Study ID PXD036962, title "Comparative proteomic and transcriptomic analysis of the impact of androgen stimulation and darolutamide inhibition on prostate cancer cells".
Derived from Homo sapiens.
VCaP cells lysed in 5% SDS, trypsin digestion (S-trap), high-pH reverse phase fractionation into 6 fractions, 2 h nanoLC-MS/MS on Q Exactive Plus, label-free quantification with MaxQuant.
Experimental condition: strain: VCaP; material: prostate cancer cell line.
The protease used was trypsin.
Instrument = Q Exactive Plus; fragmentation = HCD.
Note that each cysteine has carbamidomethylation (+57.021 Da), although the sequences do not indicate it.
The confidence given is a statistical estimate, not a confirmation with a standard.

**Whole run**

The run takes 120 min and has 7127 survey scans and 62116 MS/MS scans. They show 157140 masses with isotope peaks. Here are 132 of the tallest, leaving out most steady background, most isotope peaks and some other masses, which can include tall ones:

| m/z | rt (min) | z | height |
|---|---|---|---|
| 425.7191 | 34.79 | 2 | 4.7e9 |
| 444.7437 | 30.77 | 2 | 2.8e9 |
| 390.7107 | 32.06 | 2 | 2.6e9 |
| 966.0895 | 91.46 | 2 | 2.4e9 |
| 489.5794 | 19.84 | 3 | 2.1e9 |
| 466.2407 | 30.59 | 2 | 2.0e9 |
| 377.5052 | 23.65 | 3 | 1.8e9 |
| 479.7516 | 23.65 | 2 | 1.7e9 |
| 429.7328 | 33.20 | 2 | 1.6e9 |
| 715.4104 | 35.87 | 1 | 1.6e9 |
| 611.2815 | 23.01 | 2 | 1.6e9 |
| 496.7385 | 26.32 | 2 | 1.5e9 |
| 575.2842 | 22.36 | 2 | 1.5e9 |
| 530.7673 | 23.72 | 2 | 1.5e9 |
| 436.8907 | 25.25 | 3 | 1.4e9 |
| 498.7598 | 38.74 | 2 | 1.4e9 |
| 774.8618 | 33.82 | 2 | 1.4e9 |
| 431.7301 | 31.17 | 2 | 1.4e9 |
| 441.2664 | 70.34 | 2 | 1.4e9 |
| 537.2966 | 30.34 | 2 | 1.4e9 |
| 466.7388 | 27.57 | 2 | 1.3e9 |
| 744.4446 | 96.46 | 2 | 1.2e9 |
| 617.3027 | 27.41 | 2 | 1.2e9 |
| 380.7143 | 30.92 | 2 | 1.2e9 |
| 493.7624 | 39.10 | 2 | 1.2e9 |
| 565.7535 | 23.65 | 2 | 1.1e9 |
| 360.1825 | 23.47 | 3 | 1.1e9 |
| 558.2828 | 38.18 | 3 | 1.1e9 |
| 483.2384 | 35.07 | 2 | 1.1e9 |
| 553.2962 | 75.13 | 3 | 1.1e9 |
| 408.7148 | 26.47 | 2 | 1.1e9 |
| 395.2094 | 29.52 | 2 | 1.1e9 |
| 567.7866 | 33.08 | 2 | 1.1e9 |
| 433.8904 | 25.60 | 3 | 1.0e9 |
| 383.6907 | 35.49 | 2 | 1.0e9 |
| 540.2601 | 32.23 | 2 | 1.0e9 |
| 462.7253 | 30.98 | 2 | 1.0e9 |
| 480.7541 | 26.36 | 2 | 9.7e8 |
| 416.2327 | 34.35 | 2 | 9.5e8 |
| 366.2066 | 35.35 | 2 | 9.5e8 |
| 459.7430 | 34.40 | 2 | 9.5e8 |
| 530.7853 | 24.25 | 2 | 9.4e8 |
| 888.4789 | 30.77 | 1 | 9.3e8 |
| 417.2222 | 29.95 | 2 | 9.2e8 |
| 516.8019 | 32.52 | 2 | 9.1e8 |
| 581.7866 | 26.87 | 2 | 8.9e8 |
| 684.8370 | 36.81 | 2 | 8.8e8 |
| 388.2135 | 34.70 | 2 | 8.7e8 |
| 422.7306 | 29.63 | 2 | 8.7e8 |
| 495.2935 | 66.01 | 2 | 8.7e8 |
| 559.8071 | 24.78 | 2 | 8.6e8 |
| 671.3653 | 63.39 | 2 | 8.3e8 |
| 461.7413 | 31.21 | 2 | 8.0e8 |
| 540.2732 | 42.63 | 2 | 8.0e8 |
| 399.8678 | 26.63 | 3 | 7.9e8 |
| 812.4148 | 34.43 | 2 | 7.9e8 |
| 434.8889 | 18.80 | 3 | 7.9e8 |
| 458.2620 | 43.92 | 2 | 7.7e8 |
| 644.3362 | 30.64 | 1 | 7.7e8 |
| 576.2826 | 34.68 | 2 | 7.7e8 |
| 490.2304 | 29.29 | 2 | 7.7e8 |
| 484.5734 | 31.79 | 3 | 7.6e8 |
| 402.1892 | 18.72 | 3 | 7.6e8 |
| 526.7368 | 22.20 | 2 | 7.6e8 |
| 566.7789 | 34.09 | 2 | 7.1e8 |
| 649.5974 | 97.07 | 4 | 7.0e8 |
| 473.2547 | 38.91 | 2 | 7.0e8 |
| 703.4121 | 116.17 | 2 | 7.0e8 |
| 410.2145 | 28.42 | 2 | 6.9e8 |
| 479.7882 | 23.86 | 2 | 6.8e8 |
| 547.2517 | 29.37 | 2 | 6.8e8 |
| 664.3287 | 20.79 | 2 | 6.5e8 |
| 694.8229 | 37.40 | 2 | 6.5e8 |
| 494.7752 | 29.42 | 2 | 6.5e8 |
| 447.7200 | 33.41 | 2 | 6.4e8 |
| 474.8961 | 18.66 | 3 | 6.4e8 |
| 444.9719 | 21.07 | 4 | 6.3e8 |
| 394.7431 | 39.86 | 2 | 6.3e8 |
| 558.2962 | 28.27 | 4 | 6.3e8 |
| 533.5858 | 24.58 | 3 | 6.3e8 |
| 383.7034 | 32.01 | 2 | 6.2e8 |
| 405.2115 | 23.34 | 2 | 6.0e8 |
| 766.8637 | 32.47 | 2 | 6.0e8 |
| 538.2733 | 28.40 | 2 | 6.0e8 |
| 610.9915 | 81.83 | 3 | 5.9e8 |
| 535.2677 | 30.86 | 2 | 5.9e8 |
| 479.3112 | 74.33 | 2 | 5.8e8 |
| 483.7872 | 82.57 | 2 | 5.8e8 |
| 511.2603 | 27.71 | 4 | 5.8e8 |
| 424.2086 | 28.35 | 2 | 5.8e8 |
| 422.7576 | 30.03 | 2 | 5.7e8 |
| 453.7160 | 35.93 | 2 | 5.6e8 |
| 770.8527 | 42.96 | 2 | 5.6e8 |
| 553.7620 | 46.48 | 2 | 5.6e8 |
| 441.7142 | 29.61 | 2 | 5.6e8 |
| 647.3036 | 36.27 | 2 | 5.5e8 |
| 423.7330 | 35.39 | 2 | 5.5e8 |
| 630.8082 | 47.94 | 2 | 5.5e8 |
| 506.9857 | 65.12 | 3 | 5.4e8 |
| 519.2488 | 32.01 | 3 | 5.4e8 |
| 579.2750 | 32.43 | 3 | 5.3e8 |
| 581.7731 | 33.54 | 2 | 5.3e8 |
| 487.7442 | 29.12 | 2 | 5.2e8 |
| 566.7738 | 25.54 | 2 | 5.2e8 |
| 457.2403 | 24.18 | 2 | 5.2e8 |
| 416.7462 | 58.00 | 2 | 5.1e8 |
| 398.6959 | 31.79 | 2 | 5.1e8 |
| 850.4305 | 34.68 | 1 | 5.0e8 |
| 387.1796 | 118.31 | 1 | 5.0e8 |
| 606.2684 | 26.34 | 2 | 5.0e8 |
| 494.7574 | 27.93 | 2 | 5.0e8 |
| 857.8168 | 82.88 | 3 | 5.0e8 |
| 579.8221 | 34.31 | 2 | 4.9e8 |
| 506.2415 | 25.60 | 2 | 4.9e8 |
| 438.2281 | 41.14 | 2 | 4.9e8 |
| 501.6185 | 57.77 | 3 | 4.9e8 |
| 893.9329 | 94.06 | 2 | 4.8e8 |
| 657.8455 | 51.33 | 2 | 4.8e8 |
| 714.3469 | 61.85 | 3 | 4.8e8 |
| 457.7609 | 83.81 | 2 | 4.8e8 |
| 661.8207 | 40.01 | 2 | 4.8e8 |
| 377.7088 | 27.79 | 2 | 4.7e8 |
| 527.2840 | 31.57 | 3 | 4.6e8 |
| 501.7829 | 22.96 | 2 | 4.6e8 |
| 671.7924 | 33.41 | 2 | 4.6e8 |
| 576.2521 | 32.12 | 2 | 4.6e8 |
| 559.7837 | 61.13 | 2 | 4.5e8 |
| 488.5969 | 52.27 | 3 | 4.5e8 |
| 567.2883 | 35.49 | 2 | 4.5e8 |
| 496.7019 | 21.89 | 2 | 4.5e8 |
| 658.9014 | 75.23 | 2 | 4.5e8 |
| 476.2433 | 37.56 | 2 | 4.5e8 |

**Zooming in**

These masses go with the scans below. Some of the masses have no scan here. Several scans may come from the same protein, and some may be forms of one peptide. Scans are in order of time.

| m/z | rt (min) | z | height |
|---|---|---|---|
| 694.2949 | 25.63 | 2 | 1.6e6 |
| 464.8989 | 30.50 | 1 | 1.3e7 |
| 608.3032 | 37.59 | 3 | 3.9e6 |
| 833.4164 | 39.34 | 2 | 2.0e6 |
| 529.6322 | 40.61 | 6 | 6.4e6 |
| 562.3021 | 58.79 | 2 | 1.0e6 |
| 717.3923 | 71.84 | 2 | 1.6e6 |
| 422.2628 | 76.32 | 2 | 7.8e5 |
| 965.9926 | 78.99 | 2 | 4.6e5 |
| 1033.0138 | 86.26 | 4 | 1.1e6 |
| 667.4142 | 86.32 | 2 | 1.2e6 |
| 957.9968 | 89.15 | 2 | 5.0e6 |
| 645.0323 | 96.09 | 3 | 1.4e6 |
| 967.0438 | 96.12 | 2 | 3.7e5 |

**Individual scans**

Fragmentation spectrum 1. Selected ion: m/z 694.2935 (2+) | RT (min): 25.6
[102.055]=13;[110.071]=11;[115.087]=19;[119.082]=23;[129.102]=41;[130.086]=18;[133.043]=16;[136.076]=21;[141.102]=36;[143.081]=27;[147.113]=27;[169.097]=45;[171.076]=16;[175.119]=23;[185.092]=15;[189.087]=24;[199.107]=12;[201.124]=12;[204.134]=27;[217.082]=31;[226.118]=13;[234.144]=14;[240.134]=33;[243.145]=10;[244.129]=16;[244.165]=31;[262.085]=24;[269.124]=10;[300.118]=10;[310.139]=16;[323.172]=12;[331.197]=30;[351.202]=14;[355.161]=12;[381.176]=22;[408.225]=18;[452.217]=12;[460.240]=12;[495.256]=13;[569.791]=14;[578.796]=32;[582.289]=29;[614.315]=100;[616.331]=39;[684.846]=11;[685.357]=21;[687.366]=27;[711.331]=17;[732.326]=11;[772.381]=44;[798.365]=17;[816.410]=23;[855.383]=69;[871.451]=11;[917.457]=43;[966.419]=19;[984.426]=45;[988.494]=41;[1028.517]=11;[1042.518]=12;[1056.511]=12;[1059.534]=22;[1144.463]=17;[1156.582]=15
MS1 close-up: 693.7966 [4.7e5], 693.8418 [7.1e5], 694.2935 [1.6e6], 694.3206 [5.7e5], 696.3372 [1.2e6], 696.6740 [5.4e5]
Annotated peaks: y1 at 147.113; y2 at 204.134; y3 at 351.202; y4 at 408.225; y5 at 495.256; y6 at 582.289; y7 at 711.331; y8 at 798.365; y9 at 855.383; y10 at 984.426; y11 at 1144.463; b2 at 143.081; b3 at 244.129; y1-H2O at 129.102; y1-NH3 at 130.086; y10-H2O at 966.419; b3-H2O at 226.118; a2 at 115.087; immonium E at 102.055; immonium C(cam) at 133.043
Best match: AATCEGSESSGFGK
Estimated probability: 99%
Could also be: none
Probable second peptide in the scan: ETPAATEAPSSTPK, charge 2, m/z 693.84; its peaks: y2 at 244.165; y6 at 616.331; y7 at 687.366; y8 at 816.410; y9 at 917.457; y10 at 988.494; y11 at 1059.534; y12 at 1156.582

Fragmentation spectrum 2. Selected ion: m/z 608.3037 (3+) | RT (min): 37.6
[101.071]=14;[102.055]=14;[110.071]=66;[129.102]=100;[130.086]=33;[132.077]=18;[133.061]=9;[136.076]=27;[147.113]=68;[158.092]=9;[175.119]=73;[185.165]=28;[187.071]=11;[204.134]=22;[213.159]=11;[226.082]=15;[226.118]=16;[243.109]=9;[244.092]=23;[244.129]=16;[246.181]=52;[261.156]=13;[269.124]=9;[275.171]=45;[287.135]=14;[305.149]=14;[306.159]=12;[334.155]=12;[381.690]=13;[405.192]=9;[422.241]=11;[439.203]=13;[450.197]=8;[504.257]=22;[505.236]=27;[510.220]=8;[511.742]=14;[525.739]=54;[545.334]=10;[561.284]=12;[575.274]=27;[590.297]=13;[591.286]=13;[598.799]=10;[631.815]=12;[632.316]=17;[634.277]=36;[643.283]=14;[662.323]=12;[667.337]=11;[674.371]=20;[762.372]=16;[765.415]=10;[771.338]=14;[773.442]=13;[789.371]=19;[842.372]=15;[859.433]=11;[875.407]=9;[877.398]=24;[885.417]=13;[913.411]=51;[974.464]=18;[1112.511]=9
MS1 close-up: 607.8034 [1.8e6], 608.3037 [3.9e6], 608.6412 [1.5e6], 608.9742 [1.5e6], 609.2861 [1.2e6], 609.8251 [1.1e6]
Annotated peaks: y1 at 147.113; y2 at 246.181; y5 at 561.284; y6 at 674.371; y7 at 773.442; b5 at 643.283; b7 at 771.338; b8 at 842.372; b9 at 913.411; b10++ at 525.739; b11++ at 575.274; b12++ at 631.815; b13++ at 667.337; b15++ at 789.371; y1-H2O at 129.102; y1-NH3 at 130.086; a9 at 885.417; N[Deamidated]GA internal at 244.092; immonium Q at 101.071; immonium E at 102.055; immonium H at 110.071; b12++ M+1 at 632.316
Best match: RNEQN[Deamidated]GAAAHVIAEDVK
Estimated probability: 75%
Could also be: RN[Deamidated]EQNGAAAHVIAEDVK, 10%
These differ only in where the modification sits.

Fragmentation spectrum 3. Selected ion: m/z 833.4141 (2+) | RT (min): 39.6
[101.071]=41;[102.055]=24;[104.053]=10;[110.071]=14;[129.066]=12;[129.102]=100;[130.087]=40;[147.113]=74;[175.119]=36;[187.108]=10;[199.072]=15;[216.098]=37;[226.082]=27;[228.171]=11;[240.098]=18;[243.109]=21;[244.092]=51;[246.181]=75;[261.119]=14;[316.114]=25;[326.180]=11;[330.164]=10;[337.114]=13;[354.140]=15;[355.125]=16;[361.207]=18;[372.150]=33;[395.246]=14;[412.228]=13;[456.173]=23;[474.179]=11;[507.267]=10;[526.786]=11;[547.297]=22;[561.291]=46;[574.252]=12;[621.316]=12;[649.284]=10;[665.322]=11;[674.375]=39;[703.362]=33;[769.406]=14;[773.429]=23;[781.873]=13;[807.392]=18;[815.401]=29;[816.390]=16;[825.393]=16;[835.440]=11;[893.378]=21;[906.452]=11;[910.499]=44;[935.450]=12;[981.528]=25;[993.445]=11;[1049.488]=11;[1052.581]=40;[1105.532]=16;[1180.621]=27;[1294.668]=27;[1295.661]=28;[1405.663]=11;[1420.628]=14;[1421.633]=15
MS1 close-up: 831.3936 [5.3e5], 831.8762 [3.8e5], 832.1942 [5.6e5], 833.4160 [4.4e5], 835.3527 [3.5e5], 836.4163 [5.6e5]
Annotated peaks: y1 at 147.113; y2 at 246.181; y3 at 361.207; y5 at 561.291; y6 at 674.375; y7 at 773.429; y8 at 910.499; y9 at 981.528; y10 at 1052.581; y10++ at 526.786; y12 at 1180.621; y13 at 1294.668; b2 at 244.092; b3 at 372.150; b9 at 893.378; b11 at 1105.532; b14 at 1420.628; y1-H2O at 129.102; y1-NH3 at 130.087; y2-H2O at 228.171; y14-NH3++ at 703.362; b2-H2O at 226.082; b3-H2O at 354.140; b3-NH3 at 355.125; a2 at 216.098; GA internal at 129.066; QN internal at 243.109; AED internal at 316.114; immonium Q at 101.071; immonium E at 102.055; immonium H at 110.071; y13 M+1 at 1295.661; b14 M+1 at 1421.633
Best match: NEQNGAAAHVIAEDVK
Estimated probability: 99%
Could also be: none

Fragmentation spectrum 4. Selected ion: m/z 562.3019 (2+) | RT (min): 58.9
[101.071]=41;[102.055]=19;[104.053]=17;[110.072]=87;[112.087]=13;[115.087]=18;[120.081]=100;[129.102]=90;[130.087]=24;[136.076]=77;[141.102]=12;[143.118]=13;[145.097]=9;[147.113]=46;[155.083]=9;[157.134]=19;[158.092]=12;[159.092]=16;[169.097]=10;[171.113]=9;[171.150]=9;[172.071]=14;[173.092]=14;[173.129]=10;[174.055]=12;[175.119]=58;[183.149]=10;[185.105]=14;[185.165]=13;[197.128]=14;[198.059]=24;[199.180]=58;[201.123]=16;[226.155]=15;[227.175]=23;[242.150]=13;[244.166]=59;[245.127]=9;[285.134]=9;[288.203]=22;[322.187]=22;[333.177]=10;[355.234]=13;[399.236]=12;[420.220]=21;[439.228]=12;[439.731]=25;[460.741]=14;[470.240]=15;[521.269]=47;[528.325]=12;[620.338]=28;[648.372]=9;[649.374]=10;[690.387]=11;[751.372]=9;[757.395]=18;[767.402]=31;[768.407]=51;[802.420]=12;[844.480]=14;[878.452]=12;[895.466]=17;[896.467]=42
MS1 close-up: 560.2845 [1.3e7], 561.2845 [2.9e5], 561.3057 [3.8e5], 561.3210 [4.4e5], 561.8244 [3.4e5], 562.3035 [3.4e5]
Annotated peaks: y1 at 147.113; y2 at 244.166; y6 at 802.420; y7++ at 470.240; b3 at 322.187; y1-H2O at 129.102; y1-NH3 at 130.087; y2-H2O at 226.155; a2 at 157.134; immonium H at 110.072; immonium F at 120.081; immonium Y at 136.076
Best match: ALHFYTFPK
Estimated probability: 99%
Could also be: none

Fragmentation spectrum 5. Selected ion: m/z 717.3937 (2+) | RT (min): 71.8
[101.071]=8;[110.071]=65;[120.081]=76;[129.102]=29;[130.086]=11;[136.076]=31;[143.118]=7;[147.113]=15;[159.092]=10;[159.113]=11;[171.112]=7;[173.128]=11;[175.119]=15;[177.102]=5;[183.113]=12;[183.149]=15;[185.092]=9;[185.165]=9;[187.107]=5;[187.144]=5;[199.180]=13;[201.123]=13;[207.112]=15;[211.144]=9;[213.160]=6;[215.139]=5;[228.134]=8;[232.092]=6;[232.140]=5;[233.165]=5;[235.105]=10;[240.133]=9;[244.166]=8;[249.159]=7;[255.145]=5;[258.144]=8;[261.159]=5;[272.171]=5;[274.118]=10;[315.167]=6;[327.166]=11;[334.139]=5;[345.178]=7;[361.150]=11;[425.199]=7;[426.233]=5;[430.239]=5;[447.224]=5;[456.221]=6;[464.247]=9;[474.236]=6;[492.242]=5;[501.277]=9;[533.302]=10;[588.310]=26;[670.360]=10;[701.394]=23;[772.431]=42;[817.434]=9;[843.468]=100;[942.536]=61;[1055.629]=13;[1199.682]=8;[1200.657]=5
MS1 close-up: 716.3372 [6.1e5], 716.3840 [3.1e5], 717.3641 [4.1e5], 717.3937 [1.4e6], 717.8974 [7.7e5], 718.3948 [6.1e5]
Annotated peaks: y1 at 175.119; y2 at 272.171; y4 at 430.239; y5 at 501.277; y6 at 588.310; y7 at 701.394; y8 at 772.431; y9 at 843.468; y10 at 942.536; y11 at 1055.629; y13 at 1199.682; b2 at 235.105; b5 at 492.242; y2-NH3 at 255.145; b3-H2O at 274.118; b4-H2O at 361.150; b5-H2O at 474.236; a2 at 207.112; a5 at 464.247; VA-CO internal at 143.118; VA internal at 171.112; SL-CO internal at 173.128; SL-H2O internal at 183.113; LV-CO internal at 185.165; SL internal at 201.123; LV internal at 213.160; SGS internal at 232.092; GSL-H2O internal at 240.133; GSL internal at 258.144; ATGP internal at 327.166; SGSL internal at 345.178; immonium F at 120.081
Best match: FSGSLVAALSATGPR
Estimated probability: 99%
Could also be: none

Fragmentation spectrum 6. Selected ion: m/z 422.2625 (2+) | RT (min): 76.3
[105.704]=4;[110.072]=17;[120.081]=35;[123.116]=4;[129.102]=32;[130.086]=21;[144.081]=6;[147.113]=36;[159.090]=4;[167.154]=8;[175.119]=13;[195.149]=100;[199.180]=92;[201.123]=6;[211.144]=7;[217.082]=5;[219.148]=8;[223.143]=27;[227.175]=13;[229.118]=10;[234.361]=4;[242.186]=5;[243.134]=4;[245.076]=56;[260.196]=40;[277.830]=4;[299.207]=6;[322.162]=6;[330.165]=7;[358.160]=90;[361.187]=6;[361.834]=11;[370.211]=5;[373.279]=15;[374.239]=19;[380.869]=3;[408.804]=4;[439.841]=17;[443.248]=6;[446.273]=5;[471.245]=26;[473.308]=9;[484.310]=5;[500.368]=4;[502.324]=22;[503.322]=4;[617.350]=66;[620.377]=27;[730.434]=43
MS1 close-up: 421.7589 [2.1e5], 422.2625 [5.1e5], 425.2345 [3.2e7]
Annotated peaks: y1 at 147.113; y2 at 260.196; y3 at 373.279; y6 at 730.434; b2 at 243.134; b3 at 358.160; b4 at 471.245; y1-H2O at 129.102; y1-NH3 at 130.086; y2-H2O at 242.186; a3 at 330.165; a4 at 443.248
Best match: LEDLLLK
Estimated probability: 55%
Could also be: DIELLLK, 20%; LLVEEIK, 10%; IEDIIIK, 5%

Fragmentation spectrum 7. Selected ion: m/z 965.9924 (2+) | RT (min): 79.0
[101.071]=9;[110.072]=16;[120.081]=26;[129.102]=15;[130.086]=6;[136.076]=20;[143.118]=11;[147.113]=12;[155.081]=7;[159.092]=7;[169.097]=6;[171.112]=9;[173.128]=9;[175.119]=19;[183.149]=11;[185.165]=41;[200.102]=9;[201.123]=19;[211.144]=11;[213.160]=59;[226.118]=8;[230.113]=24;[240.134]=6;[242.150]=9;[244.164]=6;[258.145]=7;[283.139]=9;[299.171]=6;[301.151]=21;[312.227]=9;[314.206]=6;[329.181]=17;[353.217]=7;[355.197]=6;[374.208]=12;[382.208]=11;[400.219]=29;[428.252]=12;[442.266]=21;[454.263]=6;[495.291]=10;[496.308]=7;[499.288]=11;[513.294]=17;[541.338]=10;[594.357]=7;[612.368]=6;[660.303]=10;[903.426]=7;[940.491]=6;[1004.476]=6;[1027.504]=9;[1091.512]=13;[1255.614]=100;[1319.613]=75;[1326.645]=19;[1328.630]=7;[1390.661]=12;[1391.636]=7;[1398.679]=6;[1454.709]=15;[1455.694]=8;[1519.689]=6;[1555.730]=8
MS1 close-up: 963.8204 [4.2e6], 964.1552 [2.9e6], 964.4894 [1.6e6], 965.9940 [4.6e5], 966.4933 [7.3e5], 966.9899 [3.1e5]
Annotated peaks: y1 at 175.119; y7 at 903.426; y8 at 1004.476; y9 at 1091.512; y11 at 1319.613; y11++ at 660.303; y12 at 1390.661; b2 at 213.160; b3 at 312.227; b6 at 541.338; b7 at 612.368; y8-CH4SO at 940.491; y11-CH4SO at 1255.614; y12-CH4SO at 1326.645; y14-CH4SO at 1454.709; b7-H2O at 594.357; a2 at 185.165; GAA internal at 200.102; TGA internal at 230.113; AAP internal at 240.134; VTG internal at 258.145; TGAA internal at 301.151; IVT internal at 314.206; VTGA internal at 329.181; immonium F at 120.081
Best match: VIVTGAAPMSTSVM[Oxidation]TFFR
Estimated probability: 90%
Could also be: none

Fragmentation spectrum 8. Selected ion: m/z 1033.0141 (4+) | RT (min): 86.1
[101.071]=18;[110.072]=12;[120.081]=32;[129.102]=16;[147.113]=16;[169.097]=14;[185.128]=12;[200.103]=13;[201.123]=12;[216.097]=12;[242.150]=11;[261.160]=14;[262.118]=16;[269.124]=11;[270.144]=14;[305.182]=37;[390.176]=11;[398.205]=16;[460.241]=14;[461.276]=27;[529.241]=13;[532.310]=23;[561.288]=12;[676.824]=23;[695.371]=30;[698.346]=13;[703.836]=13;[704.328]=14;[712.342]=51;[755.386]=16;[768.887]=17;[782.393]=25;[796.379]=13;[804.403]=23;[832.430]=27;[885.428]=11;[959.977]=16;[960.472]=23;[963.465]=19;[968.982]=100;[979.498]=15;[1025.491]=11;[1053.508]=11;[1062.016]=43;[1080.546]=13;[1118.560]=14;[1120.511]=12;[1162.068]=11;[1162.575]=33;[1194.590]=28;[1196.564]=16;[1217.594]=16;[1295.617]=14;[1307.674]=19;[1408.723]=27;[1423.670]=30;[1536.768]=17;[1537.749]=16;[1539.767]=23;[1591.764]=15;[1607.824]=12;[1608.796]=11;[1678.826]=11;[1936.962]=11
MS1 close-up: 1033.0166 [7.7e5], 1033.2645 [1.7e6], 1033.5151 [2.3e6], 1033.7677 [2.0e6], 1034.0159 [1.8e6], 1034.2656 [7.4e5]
Annotated peaks: y1 at 147.113; y3 at 305.182; y5 at 461.276; y6 at 532.310; y7 at 695.371; y8 at 832.430; y9 at 979.498; y10 at 1080.546; y11 at 1194.590; y12 at 1307.674; y13 at 1408.723; y14 at 1539.767; y18 at 1936.962; y18++ at 968.982; y20++ at 1062.016; y21++ at 1118.560; y22++ at 1162.068; b2 at 262.118; b3 at 390.176; b7 at 782.393; b11 at 1196.564; b12 at 1295.617; b13++ at 676.824; b14 at 1423.670; b14++ at 712.342; b15 at 1536.768; b15++ at 768.887; b16++ at 804.403; b17 at 1678.826; y1-H2O at 129.102; y2-NH3 at 201.123; y18-H2O++ at 959.977; y18-NH3++ at 960.472; y20-NH3++ at 1053.508; y23-NH3++ at 1217.594; b14-NH3++ at 703.836; PA internal at 169.097; AI internal at 185.128; QA internal at 200.103; QS internal at 216.097; GAL internal at 242.150; PAT internal at 270.144; PATQ internal at 398.205; PATQM internal at 529.241; immonium Q at 101.071; immonium H at 110.072; immonium F at 120.081
Best match: FNQAIAHPGEMVGALAAQSLGEPATQMTLNTFHYAGVSAK
Estimated probability: 99%
Could also be: none

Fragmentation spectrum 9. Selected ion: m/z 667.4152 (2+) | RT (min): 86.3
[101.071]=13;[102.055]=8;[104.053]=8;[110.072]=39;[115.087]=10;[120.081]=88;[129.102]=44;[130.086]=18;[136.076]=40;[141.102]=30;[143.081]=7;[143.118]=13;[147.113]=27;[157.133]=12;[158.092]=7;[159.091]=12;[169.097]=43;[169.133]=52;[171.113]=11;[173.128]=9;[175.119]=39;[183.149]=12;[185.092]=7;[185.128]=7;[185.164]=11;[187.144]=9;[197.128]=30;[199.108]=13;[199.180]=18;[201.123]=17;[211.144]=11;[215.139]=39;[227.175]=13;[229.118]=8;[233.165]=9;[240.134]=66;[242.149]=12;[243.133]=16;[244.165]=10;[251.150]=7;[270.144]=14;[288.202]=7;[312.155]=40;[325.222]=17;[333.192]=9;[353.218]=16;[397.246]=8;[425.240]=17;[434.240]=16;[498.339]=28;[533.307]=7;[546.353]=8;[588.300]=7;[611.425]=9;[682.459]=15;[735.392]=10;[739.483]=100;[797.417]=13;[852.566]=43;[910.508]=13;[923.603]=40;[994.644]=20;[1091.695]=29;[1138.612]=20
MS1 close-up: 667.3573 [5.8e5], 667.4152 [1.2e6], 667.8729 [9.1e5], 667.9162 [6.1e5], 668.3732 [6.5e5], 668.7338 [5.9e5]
Annotated peaks: y1 at 175.119; y2 at 288.202; y4 at 498.339; y5 at 611.425; y6 at 682.459; y7 at 739.483; y8 at 852.566; y9 at 923.603; y10 at 994.644; y11 at 1091.695; y11++ at 546.353; b2 at 243.133; y1-NH3 at 158.092; a2 at 215.139; PAA internal at 240.134; ALG internal at 242.149; PAAL internal at 353.218; immonium E at 102.055
Best match: LEPAALGALPLLR
Estimated probability: 99%
Could also be: none

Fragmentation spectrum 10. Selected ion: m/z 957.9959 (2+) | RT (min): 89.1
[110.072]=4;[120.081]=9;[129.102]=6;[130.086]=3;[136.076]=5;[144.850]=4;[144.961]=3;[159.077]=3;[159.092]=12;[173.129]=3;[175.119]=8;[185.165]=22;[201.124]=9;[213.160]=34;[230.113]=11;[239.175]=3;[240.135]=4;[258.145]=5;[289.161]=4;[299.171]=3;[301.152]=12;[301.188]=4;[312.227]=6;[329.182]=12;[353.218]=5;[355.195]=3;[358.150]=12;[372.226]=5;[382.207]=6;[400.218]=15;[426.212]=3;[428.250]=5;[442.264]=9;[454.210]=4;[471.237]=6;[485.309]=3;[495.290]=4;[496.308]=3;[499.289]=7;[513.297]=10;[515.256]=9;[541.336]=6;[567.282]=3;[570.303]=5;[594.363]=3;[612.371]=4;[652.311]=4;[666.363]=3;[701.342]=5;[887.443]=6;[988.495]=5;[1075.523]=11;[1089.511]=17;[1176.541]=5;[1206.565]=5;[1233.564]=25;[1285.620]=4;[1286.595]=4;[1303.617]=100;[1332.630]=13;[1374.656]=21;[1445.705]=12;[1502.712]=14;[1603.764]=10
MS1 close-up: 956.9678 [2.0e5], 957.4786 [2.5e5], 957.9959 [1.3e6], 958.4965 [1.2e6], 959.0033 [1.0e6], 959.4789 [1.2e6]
Compared with scan 7, this peptide measures about 15.99 Da lighter. Shared peaks include scan 7's b2, b3, b6, b7 and y1. Moved by the same mass, divided by the ion's charge: scan 7's y7 to 887.443, y8 to 988.495, y9 to 1075.523, y11 to 1303.617, y11++ to 652.311.
Annotated peaks: y1 at 175.119; y4 at 570.303; y5 at 701.342; y7 at 887.443; y8 at 988.495; y9 at 1075.523; y10 at 1206.565; y11 at 1303.617; y11++ at 652.311; y12 at 1374.656; y14 at 1502.712; y15 at 1603.764; b2 at 213.160; b3 at 312.227; b6 at 541.336; b7 at 612.371; y11-NH3 at 1286.595; b7-H2O at 594.363; a2 at 185.165; TG internal at 159.077; VT-CO internal at 173.129; VT internal at 201.124; TGA internal at 230.113; AAP internal at 240.135; VTG internal at 258.145; TGAA internal at 301.152; VTGA internal at 329.182; immonium F at 120.081
Best match: VIVTGAAPMSTSVMTFFR
Estimated probability: 99%
Could also be: none

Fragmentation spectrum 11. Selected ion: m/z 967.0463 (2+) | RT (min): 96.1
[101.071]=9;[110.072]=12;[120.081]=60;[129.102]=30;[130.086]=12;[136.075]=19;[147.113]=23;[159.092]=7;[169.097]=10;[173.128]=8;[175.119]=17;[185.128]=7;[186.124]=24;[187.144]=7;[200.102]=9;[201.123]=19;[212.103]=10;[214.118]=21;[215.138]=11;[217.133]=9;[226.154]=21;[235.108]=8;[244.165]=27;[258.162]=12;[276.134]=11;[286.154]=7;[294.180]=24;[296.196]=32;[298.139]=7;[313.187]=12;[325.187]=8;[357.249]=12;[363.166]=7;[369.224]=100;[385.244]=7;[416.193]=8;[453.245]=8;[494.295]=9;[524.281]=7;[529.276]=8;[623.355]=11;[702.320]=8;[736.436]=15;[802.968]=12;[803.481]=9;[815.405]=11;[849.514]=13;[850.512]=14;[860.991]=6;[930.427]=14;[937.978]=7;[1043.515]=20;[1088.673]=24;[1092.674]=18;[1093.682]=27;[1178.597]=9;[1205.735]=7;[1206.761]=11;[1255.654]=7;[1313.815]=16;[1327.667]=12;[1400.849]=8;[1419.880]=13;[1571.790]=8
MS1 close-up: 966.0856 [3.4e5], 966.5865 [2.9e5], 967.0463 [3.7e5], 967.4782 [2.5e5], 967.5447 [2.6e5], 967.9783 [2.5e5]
Annotated peaks: y1 at 147.113; y2 at 294.180; y4 at 494.295; y10 at 1088.673; y12 at 1313.815; y13 at 1400.849; y15++ at 802.968; b2 at 214.118; b12 at 1255.654; y1-H2O at 129.102; y1-NH3 at 130.086; a2 at 186.124; SPK internal at 313.187; LLAS internal at 385.244; immonium F at 120.081
Best match: NVDGFSPKPVTLLASLFK
Estimated probability: 99%
Could also be: none
Probable second peptide in the scan: GAFSPFGNIIDLSMDPPR, charge 2, m/z 967.47; its peaks: y1 at 175.119; b3 at 276.134; b4 at 363.166; y3 at 369.224; y6 at 702.320; y7 at 815.405; y8 at 930.427; y9 at 1043.515; y12 at 1327.667; y14 at 1571.790

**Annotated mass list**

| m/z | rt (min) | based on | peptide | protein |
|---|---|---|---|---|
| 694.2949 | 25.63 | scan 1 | AATCEGSESSGFGK | CEP131 |
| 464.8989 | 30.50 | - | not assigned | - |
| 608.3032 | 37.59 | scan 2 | RNEQN[Deamidated]GAAAHVIAEDVK (site uncertain) | POLR2A |
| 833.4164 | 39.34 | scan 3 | NEQNGAAAHVIAEDVK | POLR2A |
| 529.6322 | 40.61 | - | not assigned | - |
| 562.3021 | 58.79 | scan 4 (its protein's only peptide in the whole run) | ALHFYTFPK | THAP11 (rests on one peptide) |
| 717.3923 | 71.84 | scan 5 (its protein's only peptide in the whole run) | FSGSLVAALSATGPR | TMEM175 (rests on one peptide) |
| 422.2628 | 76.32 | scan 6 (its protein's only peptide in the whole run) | LEDLLLK (uncertain) | SCIN (or a close relative), if the peptide is right (rests on one peptide) |
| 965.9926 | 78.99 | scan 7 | VIVTGAAPMSTSVM[Oxidation]TFFR | ACSL5 |
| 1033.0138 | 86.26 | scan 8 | FNQAIAHPGEMVGALAAQSLGEPATQMTLNTFHYAGVSAK | POLR2A |
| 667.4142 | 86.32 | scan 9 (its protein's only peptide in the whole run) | LEPAALGALPLLR | LRRC26 (rests on one peptide) |
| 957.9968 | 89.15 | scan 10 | VIVTGAAPMSTSVMTFFR | ACSL5 |
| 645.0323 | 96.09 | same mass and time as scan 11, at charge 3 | NVDGFSPKPVTLLASLFK | TRNT1 |
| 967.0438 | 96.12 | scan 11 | NVDGFSPKPVTLLASLFK | TRNT1 |

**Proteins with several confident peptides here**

- Scans 2, 3 and 8: 3 peptides of DNA-directed RNA polymerase II subunit RPB1 (POLR2A, P24928). These scans cover residues 292-308 and 1076-1115 of its 1970 residues.